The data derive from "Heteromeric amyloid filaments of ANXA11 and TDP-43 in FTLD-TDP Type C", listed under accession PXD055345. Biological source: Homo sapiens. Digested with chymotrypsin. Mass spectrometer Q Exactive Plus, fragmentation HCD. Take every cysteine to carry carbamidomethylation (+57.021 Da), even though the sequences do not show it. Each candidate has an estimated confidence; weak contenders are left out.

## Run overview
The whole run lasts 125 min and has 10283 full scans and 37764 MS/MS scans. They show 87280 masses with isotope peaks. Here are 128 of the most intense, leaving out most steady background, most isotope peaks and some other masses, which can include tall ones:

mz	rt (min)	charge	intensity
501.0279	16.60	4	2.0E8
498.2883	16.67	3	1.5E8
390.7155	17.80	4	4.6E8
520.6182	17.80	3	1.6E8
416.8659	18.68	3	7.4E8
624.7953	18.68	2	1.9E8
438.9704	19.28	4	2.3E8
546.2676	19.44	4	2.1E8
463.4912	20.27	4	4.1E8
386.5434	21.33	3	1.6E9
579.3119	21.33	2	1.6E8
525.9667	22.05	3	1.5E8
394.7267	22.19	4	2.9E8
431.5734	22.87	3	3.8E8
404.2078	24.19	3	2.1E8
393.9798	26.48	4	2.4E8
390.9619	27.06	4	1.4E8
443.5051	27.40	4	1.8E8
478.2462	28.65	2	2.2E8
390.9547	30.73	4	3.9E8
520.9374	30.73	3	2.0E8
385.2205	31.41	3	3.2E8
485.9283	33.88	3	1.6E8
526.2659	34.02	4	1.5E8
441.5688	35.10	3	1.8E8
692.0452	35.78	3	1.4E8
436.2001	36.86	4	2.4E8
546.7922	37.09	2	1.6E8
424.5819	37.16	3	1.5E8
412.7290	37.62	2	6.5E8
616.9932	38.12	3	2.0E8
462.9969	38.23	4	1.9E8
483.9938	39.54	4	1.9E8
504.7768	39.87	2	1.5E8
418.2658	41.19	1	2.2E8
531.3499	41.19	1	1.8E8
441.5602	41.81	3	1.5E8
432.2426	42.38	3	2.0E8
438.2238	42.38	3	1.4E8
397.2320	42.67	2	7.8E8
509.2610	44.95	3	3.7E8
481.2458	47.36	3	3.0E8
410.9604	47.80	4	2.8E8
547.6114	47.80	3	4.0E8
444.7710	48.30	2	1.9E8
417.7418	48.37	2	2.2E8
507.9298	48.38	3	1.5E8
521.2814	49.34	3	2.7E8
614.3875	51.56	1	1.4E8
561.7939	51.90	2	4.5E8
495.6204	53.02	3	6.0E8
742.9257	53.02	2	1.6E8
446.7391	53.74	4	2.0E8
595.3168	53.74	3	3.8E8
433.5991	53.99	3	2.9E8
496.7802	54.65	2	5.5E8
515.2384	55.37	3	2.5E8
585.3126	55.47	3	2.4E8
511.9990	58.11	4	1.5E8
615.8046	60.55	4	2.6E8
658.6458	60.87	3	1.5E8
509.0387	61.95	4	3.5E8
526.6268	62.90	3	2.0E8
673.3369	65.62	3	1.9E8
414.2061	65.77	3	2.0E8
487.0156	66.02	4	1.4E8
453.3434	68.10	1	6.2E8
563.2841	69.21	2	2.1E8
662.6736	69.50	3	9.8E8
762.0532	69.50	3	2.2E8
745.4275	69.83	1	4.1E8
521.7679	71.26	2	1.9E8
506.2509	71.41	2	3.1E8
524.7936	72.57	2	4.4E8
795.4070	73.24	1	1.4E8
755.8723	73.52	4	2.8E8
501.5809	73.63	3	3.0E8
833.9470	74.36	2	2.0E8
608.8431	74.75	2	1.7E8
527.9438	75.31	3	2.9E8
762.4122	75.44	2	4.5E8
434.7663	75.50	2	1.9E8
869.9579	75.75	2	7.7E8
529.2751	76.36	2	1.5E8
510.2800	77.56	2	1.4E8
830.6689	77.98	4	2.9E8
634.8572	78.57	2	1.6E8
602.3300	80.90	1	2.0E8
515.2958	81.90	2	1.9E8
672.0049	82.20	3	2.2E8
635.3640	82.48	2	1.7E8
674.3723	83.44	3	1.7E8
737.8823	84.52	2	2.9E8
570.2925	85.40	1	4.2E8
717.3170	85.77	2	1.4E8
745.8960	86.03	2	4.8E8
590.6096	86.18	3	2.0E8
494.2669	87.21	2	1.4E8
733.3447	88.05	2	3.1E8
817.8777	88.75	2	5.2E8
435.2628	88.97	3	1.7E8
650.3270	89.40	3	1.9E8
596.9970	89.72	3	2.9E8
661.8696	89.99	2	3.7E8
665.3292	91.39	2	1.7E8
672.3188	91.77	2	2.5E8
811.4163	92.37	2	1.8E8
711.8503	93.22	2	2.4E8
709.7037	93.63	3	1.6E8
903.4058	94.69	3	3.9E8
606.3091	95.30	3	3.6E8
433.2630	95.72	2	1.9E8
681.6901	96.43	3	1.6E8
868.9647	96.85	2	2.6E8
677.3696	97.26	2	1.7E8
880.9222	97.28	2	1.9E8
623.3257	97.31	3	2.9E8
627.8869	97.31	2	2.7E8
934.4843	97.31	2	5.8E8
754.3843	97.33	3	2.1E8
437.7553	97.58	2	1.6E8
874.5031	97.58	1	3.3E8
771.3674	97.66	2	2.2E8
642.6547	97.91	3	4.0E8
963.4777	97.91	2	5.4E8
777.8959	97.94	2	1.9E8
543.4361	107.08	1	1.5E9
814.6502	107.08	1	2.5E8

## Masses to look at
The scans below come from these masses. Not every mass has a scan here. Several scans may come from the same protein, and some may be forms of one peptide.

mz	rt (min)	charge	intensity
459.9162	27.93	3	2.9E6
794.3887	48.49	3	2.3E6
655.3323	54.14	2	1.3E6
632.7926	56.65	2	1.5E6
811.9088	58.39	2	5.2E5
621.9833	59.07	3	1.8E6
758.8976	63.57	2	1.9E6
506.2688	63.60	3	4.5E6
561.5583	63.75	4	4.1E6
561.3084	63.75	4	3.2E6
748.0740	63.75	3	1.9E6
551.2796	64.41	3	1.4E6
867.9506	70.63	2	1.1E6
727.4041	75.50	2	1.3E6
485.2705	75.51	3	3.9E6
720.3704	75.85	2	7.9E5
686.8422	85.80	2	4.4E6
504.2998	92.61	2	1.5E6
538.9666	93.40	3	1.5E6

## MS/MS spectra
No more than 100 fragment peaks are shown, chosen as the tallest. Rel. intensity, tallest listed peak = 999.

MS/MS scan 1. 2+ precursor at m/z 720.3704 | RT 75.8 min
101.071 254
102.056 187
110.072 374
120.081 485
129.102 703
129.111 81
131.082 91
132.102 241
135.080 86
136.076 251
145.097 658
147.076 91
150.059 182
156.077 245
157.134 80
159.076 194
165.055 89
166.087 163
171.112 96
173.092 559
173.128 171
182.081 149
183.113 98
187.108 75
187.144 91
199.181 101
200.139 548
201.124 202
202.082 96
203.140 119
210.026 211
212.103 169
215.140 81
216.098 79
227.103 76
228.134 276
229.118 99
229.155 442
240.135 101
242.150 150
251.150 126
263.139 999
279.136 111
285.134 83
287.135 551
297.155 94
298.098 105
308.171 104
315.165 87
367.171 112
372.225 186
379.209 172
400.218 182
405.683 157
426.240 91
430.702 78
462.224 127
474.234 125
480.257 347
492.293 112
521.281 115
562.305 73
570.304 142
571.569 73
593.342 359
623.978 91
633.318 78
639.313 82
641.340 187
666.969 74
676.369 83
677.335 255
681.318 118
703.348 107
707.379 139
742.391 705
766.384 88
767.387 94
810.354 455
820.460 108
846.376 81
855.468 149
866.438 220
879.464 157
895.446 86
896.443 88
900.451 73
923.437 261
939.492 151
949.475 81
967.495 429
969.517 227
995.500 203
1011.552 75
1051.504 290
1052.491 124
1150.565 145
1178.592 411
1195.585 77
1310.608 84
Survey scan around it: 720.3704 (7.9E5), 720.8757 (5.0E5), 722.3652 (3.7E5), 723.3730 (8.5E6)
Identified fragments:
132.102 → y1 +L
203.140 → y2 +A
251.150 → b2 +HL
379.209 → b3 +Q
521.281 → b5 +AA
681.318 → b6 +C
810.354 → b7 +E
405.683 → b7^2+
923.437 → b8 +I
462.224 → b8^2+
1051.504 → b9 +Q
1150.565 → b10 +V
742.391 → y7-NH3
895.446 → a8
101.071 → immonium Q
102.056 → immonium E
110.072 → immonium H
896.443 → a8 isotope
Match: HLQAACEIQVSAL
Confidence: secure

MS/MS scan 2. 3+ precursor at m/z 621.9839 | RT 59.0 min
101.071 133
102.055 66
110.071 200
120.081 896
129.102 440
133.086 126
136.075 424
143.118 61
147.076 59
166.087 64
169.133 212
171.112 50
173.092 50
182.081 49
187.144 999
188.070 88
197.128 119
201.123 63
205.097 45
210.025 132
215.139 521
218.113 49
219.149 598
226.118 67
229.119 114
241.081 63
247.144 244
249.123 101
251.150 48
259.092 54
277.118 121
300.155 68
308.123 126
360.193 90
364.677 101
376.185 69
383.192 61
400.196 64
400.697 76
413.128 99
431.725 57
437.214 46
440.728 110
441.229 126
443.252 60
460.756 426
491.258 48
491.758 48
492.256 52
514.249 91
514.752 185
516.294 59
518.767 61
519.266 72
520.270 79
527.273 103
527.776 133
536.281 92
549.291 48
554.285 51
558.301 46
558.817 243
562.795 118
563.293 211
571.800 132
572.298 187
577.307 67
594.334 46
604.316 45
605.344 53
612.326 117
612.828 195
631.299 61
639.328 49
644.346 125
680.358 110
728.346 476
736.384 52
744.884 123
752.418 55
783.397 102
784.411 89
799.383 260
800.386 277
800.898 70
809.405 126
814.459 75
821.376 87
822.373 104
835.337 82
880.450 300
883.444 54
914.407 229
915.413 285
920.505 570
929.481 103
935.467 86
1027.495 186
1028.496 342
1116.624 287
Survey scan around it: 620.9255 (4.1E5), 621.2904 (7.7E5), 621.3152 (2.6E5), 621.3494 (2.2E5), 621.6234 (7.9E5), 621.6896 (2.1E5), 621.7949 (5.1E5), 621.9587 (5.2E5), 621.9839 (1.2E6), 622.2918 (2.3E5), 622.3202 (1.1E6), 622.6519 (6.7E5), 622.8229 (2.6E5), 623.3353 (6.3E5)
Identified fragments:
147.076 → y1 +Q
218.113 → y2 +A
639.328 → y5 +RQH
752.418 → y6 +L
920.505 → y8 +PA
460.756 → y8^2+
1116.624 → y10 +PV
558.817 → y10^2+
594.334 → y11^2+ +A
680.358 → y13^2+ +DG
744.884 → y14^2+ +E
809.405 → y15^2+ +E
247.144 → b2 +VF
376.185 → b3 +E
219.149 → a2
226.118 → int. GAP
101.071 → immonium Q
102.055 → immonium E
110.071 → immonium H
120.081 → immonium F
Match: VFEEDGAPVPALRQHAQ
Confidence: secure

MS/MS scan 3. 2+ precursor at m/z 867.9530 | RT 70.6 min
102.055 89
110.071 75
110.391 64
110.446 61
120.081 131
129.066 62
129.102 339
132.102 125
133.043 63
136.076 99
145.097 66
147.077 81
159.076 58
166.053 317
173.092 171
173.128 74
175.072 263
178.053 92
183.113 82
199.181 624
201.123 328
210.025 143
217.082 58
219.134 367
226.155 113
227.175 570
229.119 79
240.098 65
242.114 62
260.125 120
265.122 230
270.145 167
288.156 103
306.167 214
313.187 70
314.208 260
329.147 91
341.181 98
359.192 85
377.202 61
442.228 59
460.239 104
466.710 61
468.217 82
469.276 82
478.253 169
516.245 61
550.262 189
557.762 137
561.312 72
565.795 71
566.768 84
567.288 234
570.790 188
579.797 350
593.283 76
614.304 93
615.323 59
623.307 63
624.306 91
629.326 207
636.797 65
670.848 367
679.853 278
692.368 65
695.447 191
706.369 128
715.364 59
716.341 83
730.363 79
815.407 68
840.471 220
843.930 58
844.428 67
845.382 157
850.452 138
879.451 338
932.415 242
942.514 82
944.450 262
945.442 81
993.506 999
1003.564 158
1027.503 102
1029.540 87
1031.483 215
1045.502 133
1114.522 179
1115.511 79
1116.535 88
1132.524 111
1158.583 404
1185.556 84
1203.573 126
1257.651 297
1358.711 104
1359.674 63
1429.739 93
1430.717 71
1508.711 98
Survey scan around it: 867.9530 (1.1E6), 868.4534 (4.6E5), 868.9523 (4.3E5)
Identified fragments:
132.102 → y1 +L
219.134 → y2 +S
306.167 → y3 +S
377.202 → y4 +A
478.253 → y5 +T
706.369 → y7 +EV
1508.711 → y15
227.175 → b2 +LI
314.208 → b3 +S
695.447 → b7
942.514 → b9 +SC
1029.540 → b10 +S
1158.583 → b11 +E
579.797 → b11^2+
1257.651 → b12 +V
629.326 → b12^2+
1358.711 → b13 +T
679.853 → b13^2+
1429.739 → b14 +A
715.364 → b14^2+
201.123 → y2-H2O
288.156 → y3-H2O
359.192 → y4-H2O
460.239 → y5-H2O
570.790 → b11-H2O^2+
670.848 → b13-H2O^2+
199.181 → a2
242.114 → int. TAS-H2O
260.125 → int. TAS
313.187 → int. SPK
469.276 → int. PKGVS
102.055 → immonium E
133.043 → immonium C(cam)
Match: LISPKGVSCSEVTASSL
Confidence: secure

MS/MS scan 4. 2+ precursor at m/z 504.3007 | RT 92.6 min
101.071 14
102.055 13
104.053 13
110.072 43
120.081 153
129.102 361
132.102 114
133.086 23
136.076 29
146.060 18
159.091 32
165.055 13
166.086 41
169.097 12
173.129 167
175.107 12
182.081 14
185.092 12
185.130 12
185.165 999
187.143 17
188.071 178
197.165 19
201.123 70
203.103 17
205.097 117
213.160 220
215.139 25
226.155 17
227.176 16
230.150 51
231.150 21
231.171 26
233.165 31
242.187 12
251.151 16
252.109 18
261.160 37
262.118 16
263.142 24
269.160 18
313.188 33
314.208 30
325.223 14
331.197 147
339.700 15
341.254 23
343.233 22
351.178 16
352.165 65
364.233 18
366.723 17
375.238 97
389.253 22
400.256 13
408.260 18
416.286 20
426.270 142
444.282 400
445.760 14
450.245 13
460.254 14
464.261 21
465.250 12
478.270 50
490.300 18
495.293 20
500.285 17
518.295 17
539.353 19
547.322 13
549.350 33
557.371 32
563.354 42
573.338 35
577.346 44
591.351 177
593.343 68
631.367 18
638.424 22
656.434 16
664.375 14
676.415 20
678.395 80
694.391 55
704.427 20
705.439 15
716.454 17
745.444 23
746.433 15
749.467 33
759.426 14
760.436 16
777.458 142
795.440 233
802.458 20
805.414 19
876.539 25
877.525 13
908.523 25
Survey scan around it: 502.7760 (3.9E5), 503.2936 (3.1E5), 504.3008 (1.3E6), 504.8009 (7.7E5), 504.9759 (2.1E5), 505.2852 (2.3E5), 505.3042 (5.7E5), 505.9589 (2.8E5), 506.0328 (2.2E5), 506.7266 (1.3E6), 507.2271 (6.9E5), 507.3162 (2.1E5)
Identified fragments:
205.097 → y1 +W
352.165 → y2 +F
465.250 → y3 +I
593.343 → y4 +K
694.391 → y5 +T
795.440 → y6 +T
908.523 → y7 +I
213.160 → b2 +VI
314.208 → b3 +T
656.434 → b6 +TKI
445.760 → y7-H2O^2+
638.424 → b6-H2O
185.165 → a2
495.293 → p-H2O^2+
313.188 → int. TTK-H2O
325.223 → int. TKI-H2O
331.197 → int. TTK
343.233 → int. TKI
389.253 → int. KIF
444.282 → int. ITTK
490.300 → int. TKIF
120.081 → immonium F
159.091 → immonium W
Match: VITTKIFW
Confidence: secure

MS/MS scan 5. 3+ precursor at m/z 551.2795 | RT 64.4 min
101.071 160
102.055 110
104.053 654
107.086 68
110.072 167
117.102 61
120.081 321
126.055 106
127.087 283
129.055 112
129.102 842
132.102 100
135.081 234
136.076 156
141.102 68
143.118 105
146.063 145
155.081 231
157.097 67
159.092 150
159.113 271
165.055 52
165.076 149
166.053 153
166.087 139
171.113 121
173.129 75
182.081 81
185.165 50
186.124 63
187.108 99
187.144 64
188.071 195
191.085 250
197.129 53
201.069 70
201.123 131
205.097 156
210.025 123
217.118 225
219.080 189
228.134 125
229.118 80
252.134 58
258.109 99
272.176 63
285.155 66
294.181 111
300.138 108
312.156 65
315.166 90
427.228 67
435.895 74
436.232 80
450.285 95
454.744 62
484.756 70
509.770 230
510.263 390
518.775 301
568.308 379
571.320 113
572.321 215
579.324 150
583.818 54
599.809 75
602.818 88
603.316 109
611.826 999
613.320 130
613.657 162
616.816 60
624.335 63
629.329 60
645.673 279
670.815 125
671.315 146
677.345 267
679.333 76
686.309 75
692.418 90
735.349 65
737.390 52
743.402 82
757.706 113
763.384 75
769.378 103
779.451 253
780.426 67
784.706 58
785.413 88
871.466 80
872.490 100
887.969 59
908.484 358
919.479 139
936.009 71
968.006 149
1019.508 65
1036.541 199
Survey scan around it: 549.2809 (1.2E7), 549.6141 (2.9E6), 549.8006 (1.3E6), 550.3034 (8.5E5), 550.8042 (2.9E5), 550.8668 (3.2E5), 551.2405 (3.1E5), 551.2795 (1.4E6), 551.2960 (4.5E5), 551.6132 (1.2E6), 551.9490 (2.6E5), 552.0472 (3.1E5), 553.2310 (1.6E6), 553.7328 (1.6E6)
Identified fragments: none made
Match: not identified

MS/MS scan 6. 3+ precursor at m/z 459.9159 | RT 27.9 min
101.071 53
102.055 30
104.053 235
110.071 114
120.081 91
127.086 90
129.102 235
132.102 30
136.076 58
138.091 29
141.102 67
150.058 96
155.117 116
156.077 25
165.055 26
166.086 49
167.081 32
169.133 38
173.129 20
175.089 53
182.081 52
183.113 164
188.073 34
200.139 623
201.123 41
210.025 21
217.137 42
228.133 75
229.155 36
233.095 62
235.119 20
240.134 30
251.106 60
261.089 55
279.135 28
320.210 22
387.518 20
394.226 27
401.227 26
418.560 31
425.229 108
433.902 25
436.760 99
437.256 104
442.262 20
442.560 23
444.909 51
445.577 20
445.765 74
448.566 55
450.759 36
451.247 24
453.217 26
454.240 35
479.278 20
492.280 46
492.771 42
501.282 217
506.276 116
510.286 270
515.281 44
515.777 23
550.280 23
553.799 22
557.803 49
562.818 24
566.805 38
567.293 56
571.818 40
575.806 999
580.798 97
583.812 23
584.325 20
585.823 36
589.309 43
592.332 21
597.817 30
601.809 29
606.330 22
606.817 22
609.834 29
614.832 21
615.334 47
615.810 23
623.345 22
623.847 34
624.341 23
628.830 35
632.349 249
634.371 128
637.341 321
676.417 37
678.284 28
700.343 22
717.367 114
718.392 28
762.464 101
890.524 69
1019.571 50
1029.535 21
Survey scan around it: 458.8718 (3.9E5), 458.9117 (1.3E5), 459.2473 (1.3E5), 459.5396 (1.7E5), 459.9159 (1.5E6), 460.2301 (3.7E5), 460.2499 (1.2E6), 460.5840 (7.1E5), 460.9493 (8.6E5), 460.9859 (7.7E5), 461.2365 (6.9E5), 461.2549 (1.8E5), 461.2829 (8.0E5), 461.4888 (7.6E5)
Identified fragments:
150.058 → y1 +M
251.106 → y2 +T
506.276 → y4 +RV
634.371 → y5 +K
762.464 → y6 +K
890.524 → y7 +Q
445.765 → y7^2+
1019.571 → y8 +E
510.286 → y8^2+
575.806 → y9^2+ +M
632.349 → y10^2+ +L
228.133 → b2 +NL
233.095 → y2-H2O
436.760 → y7-H2O^2+
437.256 → y7-NH3^2+
501.282 → y8-H2O^2+
566.805 → y9-H2O^2+
567.293 → y9-NH3^2+
623.345 → y10-H2O^2+
606.330 → b10-NH3^2+
200.139 → a2
454.240 → p-NH3^3+
173.129 → int. VT-CO
183.113 → int. VT-H2O
201.123 → int. VT
261.089 → int. ME
101.071 → immonium Q
102.055 → immonium E
104.053 → immonium M
Match: NLMEQKKRVTM
Confidence: secure

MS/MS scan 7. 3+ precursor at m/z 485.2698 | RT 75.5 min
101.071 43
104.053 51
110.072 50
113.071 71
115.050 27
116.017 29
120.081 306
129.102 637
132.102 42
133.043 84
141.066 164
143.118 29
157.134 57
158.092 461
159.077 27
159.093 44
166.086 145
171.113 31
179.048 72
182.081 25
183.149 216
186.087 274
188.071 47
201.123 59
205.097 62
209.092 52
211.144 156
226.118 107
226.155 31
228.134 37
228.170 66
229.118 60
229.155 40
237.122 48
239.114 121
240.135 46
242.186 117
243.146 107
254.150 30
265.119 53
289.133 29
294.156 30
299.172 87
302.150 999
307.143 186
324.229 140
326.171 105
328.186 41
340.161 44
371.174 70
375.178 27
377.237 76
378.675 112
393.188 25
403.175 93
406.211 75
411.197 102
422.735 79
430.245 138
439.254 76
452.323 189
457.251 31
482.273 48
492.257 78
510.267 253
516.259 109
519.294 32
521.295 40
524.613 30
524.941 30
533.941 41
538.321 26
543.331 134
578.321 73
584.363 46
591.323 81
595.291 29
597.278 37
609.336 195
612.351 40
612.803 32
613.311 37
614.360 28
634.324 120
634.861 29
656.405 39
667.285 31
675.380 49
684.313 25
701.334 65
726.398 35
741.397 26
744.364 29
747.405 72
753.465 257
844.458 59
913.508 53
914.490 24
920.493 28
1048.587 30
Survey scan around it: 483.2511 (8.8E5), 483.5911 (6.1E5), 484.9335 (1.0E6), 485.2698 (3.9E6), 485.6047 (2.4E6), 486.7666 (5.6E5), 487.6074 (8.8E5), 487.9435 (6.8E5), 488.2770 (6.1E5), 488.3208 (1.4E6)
Identified fragments:
205.097 → y1 +W
302.150 → y2 +P
430.245 → y3 +K
543.331 → y4 +L
656.405 → y5 +L
753.465 → y6 +P
377.237 → y6^2+
913.508 → y7 +C
457.251 → y7^2+
521.295 → y8^2+ +K
578.321 → y9^2+ +N
634.861 → y10^2+ +I
186.087 → b2 +NA
299.172 → b3 +I
701.334 → b6 +NKC
684.313 → b6-NH3
158.092 → a2
324.229 → int. PLL
371.174 → int. CPL
403.175 → int. NKC
452.323 → int. PLLK
516.259 → int. INKC
133.043 → immonium C(cam)
159.093 → immonium W
Match: NAINKCPLLKPW
Confidence: secure

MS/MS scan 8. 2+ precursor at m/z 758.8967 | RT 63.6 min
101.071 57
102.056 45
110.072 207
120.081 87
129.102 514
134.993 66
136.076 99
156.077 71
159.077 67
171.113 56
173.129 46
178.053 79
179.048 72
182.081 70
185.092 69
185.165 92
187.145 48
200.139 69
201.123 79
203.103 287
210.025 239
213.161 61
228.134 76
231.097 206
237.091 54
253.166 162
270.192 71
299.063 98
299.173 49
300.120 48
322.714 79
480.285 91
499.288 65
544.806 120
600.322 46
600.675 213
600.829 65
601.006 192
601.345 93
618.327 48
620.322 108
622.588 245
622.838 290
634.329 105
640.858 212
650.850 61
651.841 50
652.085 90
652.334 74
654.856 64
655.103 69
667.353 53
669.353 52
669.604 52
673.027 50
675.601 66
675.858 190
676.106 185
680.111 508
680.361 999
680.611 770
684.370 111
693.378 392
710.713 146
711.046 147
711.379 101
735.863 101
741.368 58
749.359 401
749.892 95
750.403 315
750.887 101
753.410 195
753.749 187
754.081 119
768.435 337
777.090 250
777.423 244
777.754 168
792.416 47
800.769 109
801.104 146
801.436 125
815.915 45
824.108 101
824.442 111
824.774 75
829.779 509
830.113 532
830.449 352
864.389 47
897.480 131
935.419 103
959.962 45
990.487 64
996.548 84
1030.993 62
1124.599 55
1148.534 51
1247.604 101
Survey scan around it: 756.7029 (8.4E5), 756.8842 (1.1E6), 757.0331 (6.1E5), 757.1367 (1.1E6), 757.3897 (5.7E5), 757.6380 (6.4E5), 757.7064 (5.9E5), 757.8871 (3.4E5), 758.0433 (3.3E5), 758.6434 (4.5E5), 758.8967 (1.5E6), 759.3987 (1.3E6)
Identified fragments:
237.091 → y2 +SM
620.322 → y5 +VQR
749.359 → y6 +E
864.389 → y7 +D
935.419 → y8 +A
1148.534 → y10 +NV
1247.604 → y11 +V
270.192 → b2 +LR
768.435 → b7
897.480 → b8 +E
996.548 → b9 +V
1124.599 → b10 +Q
640.858 → b11^2+ +R
684.370 → b12^2+ +S
253.166 → b2-NH3
675.858 → b12-NH3^2+
749.892 → p-H2O^2+
101.071 → immonium Q
102.056 → immonium E
Match: LRVNVADEVQRSM
Confidence: secure

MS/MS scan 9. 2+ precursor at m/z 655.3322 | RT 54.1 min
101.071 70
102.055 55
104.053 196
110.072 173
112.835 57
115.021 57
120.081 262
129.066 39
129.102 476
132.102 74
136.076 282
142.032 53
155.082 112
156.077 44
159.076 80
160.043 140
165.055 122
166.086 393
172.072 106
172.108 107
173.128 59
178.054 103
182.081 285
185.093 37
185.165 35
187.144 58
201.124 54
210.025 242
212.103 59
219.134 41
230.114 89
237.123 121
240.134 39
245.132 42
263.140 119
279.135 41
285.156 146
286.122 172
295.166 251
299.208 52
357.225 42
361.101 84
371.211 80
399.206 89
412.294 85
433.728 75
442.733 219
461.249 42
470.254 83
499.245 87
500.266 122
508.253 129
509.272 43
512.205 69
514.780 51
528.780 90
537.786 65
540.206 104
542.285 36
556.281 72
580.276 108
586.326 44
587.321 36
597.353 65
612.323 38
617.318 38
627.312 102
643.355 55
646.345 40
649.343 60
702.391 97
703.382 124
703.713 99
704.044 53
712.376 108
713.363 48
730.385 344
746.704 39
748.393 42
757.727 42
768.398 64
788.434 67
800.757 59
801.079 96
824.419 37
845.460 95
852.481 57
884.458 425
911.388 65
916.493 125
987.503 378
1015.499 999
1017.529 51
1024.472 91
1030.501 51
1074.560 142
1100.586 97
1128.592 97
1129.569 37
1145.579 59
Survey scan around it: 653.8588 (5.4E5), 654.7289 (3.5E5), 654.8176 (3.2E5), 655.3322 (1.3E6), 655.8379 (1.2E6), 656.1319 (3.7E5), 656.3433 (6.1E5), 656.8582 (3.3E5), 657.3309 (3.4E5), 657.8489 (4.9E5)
Identified fragments:
182.081 → y1 +Y
295.166 → y2 +I
580.276 → y5 +PGM
201.124 → b2 +SL
357.225 → b3 +R
586.326 → b5 +QT
643.355 → b6 +G
730.385 → b7 +S
884.458 → b9 +PG
442.733 → b9^2+
1015.499 → b10 +M
508.253 → b10^2+
1128.592 → b11 +I
712.376 → b7-H2O
713.363 → b7-NH3
433.728 → b9-H2O^2+
499.245 → b10-H2O^2+
556.281 → b11-NH3^2+
173.128 → a2
702.391 → a7
987.503 → a10
1100.586 → a11
286.122 → int. PGM
399.206 → int. PGMI
101.071 → immonium Q
104.053 → immonium M
136.076 → immonium Y
Match: SLRQTGSPGMIY
Confidence: secure
Probably co-isolated: KAVIGM(+15.99)TAGATGAF, charge 2, m/z 655.84; its peaks: y1 166.086, y2 237.123, b3 299.208, b4 412.294, b8 788.434, b9 845.460, b10 916.493, b12 1074.560

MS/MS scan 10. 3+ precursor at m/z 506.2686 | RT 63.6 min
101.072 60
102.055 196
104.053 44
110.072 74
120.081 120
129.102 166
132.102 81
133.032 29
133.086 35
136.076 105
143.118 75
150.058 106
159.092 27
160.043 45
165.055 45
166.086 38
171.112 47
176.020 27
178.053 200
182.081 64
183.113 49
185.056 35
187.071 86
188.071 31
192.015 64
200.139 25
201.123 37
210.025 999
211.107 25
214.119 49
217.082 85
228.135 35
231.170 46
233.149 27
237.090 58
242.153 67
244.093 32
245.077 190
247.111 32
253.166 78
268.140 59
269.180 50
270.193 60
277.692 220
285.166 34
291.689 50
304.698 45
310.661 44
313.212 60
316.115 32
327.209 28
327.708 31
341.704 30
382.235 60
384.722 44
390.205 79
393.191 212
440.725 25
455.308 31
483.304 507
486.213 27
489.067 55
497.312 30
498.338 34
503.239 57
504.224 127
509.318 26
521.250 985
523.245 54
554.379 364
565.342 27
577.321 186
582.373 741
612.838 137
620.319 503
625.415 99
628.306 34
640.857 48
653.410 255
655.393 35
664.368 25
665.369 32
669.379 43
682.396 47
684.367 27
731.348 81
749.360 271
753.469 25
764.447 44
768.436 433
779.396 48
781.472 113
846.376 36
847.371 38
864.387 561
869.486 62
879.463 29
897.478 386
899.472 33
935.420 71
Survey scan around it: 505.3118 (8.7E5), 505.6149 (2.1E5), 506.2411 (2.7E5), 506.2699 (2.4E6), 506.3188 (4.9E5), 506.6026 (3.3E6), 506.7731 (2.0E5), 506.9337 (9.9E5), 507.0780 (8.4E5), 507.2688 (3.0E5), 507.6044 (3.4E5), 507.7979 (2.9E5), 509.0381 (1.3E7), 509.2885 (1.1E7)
Same neutral mass as scan 8, at another charge and at about the same time. Shared peaks include that scan's b8, b11^2+, b12^2+, y2, y5, y6, y7 and y8.
Identified fragments:
150.058 → y1 +M
237.090 → y2 +S
393.191 → y3 +R
521.250 → y4 +Q
620.319 → y5 +V
310.661 → y5^2+
749.360 → y6 +E
864.387 → y7 +D
935.420 → y8 +A
270.193 → b2 +LR
483.304 → b4 +VN
242.153 → b4^2+
582.373 → b5 +V
291.689 → b5^2+
653.410 → b6 +A
327.209 → b6^2+
768.436 → b7 +D
384.722 → b7^2+
897.478 → b8 +E
640.857 → b11^2+ +VQR
684.367 → b12^2+ +S
503.239 → y4-H2O
504.224 → y4-NH3
731.348 → y6-H2O
846.376 → y7-H2O
253.166 → b2-NH3
233.149 → b4-H2O^2+
565.342 → b5-NH3
879.463 → b8-H2O
440.725 → b8-NH3^2+
455.308 → a4
554.379 → a5
625.415 → a6
869.486 → a8
143.118 → int. VA-CO
171.112 → int. VA
187.071 → int. AD
200.139 → int. VQ-CO
214.119 → int. VN
217.082 → int. DE-CO
228.135 → int. VQ
245.077 → int. DE
285.166 → int. QR
316.115 → int. ADE
101.072 → immonium Q
102.055 → immonium E
104.053 → immonium M
Match: LRVNVADEVQRSM
Confidence: secure

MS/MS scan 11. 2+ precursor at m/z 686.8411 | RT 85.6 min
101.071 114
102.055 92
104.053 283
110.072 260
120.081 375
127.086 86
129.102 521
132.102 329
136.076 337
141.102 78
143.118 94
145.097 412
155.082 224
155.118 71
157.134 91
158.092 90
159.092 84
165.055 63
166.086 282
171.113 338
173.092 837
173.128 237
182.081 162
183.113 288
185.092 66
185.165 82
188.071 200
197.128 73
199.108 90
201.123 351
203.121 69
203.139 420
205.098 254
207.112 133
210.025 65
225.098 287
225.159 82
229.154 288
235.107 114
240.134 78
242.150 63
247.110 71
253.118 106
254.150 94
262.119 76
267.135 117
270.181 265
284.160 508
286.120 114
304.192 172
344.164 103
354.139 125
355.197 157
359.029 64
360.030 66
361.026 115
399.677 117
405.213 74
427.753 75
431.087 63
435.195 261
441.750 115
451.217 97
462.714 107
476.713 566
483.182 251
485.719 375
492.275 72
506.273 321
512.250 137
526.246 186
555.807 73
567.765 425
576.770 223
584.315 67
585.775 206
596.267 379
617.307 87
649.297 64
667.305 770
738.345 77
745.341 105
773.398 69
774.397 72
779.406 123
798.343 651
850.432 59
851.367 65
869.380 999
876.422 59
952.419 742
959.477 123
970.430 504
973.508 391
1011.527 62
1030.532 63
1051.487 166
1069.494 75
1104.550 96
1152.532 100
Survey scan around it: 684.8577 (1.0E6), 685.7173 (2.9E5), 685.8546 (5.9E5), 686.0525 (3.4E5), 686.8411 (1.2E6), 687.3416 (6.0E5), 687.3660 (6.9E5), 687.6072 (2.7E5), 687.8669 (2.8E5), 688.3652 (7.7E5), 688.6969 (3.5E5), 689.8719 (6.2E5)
Identified fragments:
132.102 → y1 +L
203.139 → y2 +A
225.098 → b2 +SH
354.139 → b3 +E
483.182 → b4 +E
596.267 → b5 +I
667.305 → b6 +A
798.343 → b7 +M
399.677 → b7^2+
869.380 → b8 +A
435.195 → b8^2+
970.430 → b9 +T
485.719 → b9^2+
1069.494 → b10 +V
585.775 → b11^2+ +T
649.297 → b6-H2O
851.367 → b8-H2O
952.419 → b9-H2O
476.713 → b9-H2O^2+
1051.487 → b10-H2O
526.246 → b10-H2O^2+
1152.532 → b11-H2O
576.770 → b11-H2O^2+
145.097 → int. AT-CO
155.082 → int. AT-H2O
173.092 → int. AT
173.128 → int. TV-CO
183.113 → int. TV-H2O
201.123 → int. TV
102.055 → immonium E
104.053 → immonium M
110.072 → immonium H
Match: SHEEIAMATVTAL
Confidence: secure
Probably co-isolated: VAVMPPHIGDQPL, charge 2, m/z 687.37; its peaks: b2 171.113, y2 229.154, b3 270.181, y7 779.406, y9 973.508, y10 1104.550

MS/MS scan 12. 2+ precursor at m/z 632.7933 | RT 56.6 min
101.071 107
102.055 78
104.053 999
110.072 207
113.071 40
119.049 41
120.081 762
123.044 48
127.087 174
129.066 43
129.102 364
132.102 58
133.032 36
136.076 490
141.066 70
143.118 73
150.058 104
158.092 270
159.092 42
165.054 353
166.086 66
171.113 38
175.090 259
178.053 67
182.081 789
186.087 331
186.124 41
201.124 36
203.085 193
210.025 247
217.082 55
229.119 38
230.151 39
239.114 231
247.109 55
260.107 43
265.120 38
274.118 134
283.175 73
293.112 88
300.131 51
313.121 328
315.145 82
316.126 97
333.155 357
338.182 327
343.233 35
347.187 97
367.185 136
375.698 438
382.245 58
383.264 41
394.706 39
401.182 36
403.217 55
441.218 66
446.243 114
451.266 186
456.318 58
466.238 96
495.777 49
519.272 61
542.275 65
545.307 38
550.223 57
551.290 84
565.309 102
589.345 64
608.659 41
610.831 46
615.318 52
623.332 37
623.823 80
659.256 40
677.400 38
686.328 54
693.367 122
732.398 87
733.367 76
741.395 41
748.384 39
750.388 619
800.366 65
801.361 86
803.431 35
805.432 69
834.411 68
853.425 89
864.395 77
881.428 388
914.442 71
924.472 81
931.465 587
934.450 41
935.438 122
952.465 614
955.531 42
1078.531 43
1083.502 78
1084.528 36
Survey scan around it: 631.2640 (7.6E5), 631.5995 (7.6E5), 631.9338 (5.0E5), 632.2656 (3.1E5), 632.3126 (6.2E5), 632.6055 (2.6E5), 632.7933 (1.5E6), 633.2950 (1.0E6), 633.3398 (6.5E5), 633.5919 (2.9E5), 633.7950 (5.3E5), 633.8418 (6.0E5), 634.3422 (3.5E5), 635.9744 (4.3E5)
Identified fragments:
182.081 → y1 +Y
313.121 → y2 +M
239.114 → b2 +TH
338.182 → b3 +V
451.266 → b4 +I
565.309 → b5 +N
693.367 → b6 +Q
347.187 → b6^2+
750.388 → b7 +G
375.698 → b7^2+
881.428 → b8 +M
441.218 → b8^2+
952.465 → b9 +A
1083.502 → b10 +M
733.367 → b7-NH3
367.185 → b7-NH3^2+
864.395 → b8-NH3
934.450 → b9-H2O
935.438 → b9-NH3
924.472 → a9
158.092 → int. QG-CO
175.090 → int. MA-CO
186.087 → int. QG
203.085 → int. MA
260.107 → int. GMA
300.131 → int. NQG
101.071 → immonium Q
104.053 → immonium M
110.072 → immonium H
136.076 → immonium Y
Match: THVINQGMAMY
Confidence: secure

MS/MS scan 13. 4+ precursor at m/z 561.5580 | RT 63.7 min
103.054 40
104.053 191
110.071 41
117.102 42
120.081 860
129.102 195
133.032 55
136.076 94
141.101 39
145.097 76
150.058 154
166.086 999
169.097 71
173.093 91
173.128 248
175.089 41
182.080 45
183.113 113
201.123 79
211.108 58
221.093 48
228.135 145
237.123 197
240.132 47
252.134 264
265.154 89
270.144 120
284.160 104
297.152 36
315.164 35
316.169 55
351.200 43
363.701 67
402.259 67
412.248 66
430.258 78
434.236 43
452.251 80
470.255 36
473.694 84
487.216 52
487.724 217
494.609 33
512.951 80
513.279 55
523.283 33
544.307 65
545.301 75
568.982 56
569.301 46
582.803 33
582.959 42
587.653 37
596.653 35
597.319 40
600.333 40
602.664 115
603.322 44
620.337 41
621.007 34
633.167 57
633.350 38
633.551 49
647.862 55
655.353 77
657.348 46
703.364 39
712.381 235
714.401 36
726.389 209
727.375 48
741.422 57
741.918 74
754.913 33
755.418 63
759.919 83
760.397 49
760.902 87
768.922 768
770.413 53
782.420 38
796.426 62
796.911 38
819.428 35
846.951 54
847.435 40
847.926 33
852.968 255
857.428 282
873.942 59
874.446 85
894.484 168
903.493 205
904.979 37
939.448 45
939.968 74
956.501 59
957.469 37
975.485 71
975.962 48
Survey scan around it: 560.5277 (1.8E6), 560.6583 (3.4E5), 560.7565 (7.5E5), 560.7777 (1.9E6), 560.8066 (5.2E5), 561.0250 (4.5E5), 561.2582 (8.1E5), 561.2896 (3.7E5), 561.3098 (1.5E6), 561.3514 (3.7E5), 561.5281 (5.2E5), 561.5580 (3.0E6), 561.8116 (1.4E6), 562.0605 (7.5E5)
Identified fragments:
166.086 → y1 +F
237.123 → y2 +A
228.135 → b2 +VQ
647.862 → b11^2+
712.381 → b12^2+ +E
768.922 → b13^2+ +I
512.951 → b13^3+
545.301 → b14^3+ +P
852.968 → b15^2+ +A
568.982 → b15^3+
903.493 → b16^2+ +T
602.664 → b16^3+
211.108 → b2-NH3
759.919 → b13-H2O^2+
894.484 → b16-H2O^2+
141.101 → int. PA-CO
145.097 → int. AT-CO
169.097 → int. PA
173.093 → int. AT
173.128 → int. TV-CO
183.113 → int. TV-H2O
201.123 → int. TV
252.134 → int. PAT-H2O
270.144 → int. PAT
110.071 → immonium H
120.081 → immonium F
Match: VQEKTKHKSEVEIPATVTAF picked at isotope +1
Confidence: secure

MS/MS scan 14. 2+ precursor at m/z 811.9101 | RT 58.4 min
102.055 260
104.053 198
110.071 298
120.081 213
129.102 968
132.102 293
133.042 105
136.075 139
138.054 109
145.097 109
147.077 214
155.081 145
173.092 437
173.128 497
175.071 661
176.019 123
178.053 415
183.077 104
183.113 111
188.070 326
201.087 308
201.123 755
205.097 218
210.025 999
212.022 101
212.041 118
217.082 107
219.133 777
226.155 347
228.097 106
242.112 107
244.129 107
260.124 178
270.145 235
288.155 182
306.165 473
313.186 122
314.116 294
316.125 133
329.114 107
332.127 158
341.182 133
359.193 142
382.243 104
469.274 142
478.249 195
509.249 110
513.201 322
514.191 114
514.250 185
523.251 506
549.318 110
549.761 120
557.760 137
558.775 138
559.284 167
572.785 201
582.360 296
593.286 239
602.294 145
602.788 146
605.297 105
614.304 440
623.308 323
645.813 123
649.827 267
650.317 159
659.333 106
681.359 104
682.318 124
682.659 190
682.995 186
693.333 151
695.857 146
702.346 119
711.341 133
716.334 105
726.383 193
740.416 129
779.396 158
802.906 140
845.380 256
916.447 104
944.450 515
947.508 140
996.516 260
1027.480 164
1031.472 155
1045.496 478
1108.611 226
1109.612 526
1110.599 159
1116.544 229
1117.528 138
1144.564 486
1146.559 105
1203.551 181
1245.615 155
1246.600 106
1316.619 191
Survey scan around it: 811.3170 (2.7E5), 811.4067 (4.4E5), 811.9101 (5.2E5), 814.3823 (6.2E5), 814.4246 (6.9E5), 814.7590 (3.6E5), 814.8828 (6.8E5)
Identified fragments:
132.102 → y1 +L
219.133 → y2 +S
306.165 → y3 +S
478.249 → y5 +TA
201.123 → b2 +IS
582.360 → b6
916.447 → b9 +SCS
1045.496 → b10 +E
523.251 → b10^2+
1144.564 → b11 +V
572.785 → b11^2+
1245.615 → b12 +T
623.308 → b12^2+
702.346 → b14^2+ +AS
288.155 → y3-H2O
359.193 → y4-H2O
183.113 → b2-H2O
1027.480 → b10-H2O
514.250 → b10-H2O^2+
614.304 → b12-H2O^2+
649.827 → b13-H2O^2+
650.317 → b13-NH3^2+
693.333 → b14-H2O^2+
173.128 → a2
242.112 → int. TAS-H2O
244.129 → int. GVS
260.124 → int. TAS
313.186 → int. SPK
382.243 → int. PKGV
469.274 → int. PKGVS
102.055 → immonium E
133.042 → immonium C(cam)
Match: ISPKGVSCSEVTASSL picked at isotope +1
Confidence: secure

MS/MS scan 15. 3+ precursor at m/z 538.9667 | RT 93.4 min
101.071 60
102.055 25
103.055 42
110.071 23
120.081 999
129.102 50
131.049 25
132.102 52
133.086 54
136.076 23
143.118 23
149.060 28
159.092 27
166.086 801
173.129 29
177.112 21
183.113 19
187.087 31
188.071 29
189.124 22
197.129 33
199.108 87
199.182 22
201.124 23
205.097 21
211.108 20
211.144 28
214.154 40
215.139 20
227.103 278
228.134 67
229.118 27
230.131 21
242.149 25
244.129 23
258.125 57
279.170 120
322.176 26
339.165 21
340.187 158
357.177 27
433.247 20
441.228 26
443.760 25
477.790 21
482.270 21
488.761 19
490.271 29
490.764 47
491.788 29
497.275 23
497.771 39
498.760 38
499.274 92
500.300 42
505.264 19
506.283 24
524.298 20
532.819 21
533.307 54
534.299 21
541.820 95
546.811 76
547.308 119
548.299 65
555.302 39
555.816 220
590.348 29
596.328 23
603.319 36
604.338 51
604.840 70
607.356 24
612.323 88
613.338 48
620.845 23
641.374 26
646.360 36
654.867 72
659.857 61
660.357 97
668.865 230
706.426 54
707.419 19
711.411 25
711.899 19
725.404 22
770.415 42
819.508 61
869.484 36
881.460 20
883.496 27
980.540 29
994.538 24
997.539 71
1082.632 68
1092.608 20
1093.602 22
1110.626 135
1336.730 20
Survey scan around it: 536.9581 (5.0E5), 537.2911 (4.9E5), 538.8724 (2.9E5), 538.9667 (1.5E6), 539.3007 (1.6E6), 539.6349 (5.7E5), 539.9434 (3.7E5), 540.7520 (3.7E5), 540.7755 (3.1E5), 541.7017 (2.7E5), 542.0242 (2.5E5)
Identified fragments:
166.086 → y1 +F
279.170 → y2 +L
505.264 → y4 +PE
641.374 → b5
770.415 → b6 +E
869.484 → b7 +V
997.539 → b8 +Q
499.274 → b8^2+
1110.626 → b9 +L
555.816 → b9^2+
604.338 → b10^2+ +P
1336.730 → b11 +E
668.865 → b11^2+
725.404 → b12^2+ +L
524.298 → b4-H2O
490.271 → b8-H2O^2+
490.764 → b8-NH3^2+
1092.608 → b9-H2O
1093.602 → b9-NH3
546.811 → b9-H2O^2+
547.308 → b9-NH3^2+
659.857 → b11-H2O^2+
660.357 → b11-NH3^2+
101.071 → a1
1082.632 → a9
199.108 → int. PE-CO
201.124 → int. VE-CO
211.108 → int. VE-H2O
211.144 → int. LP
214.154 → int. QL-CO
227.103 → int. PE
228.134 → int. VQ
229.118 → int. VE
242.149 → int. QL
322.176 → int. LPE-H2O
339.165 → int. EVQ-H2O
340.187 → int. LPE
357.177 → int. EVQ
102.055 → immonium E
120.081 → immonium F
604.840 → b10^2+ isotope
Match: QREKVEVQLPELF
Confidence: secure

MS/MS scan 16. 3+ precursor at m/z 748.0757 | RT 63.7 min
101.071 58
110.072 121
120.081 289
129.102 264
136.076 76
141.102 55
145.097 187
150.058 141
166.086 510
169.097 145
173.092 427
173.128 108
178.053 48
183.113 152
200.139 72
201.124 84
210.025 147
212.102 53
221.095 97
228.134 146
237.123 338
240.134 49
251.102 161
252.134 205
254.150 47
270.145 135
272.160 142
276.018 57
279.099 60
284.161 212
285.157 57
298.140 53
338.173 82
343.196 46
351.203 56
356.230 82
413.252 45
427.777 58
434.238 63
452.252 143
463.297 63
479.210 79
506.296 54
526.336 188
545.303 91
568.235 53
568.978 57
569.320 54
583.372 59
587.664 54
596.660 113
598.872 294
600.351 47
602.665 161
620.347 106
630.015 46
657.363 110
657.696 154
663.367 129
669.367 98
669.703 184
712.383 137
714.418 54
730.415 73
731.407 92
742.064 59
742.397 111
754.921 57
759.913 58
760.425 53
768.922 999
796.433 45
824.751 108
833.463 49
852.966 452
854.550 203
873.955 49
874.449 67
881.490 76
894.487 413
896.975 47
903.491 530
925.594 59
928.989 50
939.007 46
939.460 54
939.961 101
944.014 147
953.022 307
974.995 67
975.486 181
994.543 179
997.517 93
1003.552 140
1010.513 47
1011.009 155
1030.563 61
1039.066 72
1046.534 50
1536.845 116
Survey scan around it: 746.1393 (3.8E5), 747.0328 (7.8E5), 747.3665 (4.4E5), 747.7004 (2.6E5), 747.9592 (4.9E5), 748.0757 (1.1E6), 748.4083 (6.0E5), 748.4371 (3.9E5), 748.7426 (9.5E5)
Identified fragments:
166.086 → y1 +F
237.123 → y2 +A
338.173 → y3 +T
228.134 → b2 +VQ
714.418 → b6
712.383 → b12^2+
1536.845 → b13 +I
768.922 → b13^2+
852.966 → b15^2+ +PA
903.491 → b16^2+ +T
953.022 → b17^2+ +V
1003.552 → b18^2+ +T
1039.066 → b19^2+ +A
833.463 → b7-H2O
759.913 → b13-H2O^2+
894.487 → b16-H2O^2+
944.014 → b17-H2O^2+
994.543 → b18-H2O^2+
1030.563 → b19-NH3^2+
200.139 → a2
742.064 → p-H2O^3+
742.397 → p-NH3^3+
141.102 → int. PA-CO
145.097 → int. AT-CO
169.097 → int. PA
173.092 → int. AT
173.128 → int. TV-CO
183.113 → int. TV-H2O
201.124 → int. TV
252.134 → int. PAT-H2O
254.150 → int. ATV-H2O
270.145 → int. PAT
272.160 → int. ATV
101.071 → immonium Q
110.072 → immonium H
120.081 → immonium F
Match: VQEKTKHKSEVEIPATVTAF
Confidence: probable

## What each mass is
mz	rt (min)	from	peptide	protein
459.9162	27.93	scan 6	NLMEQKKRVTM	ADD2
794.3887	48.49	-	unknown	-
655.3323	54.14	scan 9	SLRQTGSPGMIY	KCNAB2
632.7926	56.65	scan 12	THVINQGMAMY	KCNAB2 (or a close relative)
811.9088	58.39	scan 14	ISPKGVSCSEVTASSL picked at isotope +1	ADD2
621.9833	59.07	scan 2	VFEEDGAPVPALRQHAQ	ADD2
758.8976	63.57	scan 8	LRVNVADEVQRSM	ADD2
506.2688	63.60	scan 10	LRVNVADEVQRSM	ADD2
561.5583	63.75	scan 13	VQEKTKHKSEVEIPATVTAF picked at isotope +1	ADD2
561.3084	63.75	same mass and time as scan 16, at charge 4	VQEKTKHKSEVEIPATVTAF	ADD2
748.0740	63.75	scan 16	VQEKTKHKSEVEIPATVTAF	ADD2
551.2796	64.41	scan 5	unknown	-
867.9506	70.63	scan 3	LISPKGVSCSEVTASSL	ADD2
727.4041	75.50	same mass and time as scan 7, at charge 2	NAINKCPLLKPW	ALDOA
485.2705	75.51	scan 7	NAINKCPLLKPW	ALDOA
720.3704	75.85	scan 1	HLQAACEIQVSAL	ADD2
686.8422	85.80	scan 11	SHEEIAMATVTAL	ALDOA
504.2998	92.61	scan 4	VITTKIFW	KCNAB2 (or a close relative)
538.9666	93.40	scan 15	QREKVEVQLPELF	KCNAB2

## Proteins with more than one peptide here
- Scans 1, 2, 3, 6, 8, 10, 13, 14 and 16: 7 peptides of Beta-adducin (ADD2, P35612). These scans cover residues 46-56, 169-185, 308-320, 388-424 and 441-453 of its 726 residues.
- Scans 4, 9, 12 and 15: 4 peptides of Voltage-gated potassium channel subunit beta-2 (KCNAB2, Q13303). These scans cover residues 14-25, 114-121, 174-184 and 221-233 of its 367 residues. 2 of the peptides could also come from a close relative.
- Scans 7 and 11: 2 peptides of Fructose-bisphosphate aldolase A (ALDOA, P04075). These scans cover residues 245-257 and 285-296 of its 364 residues.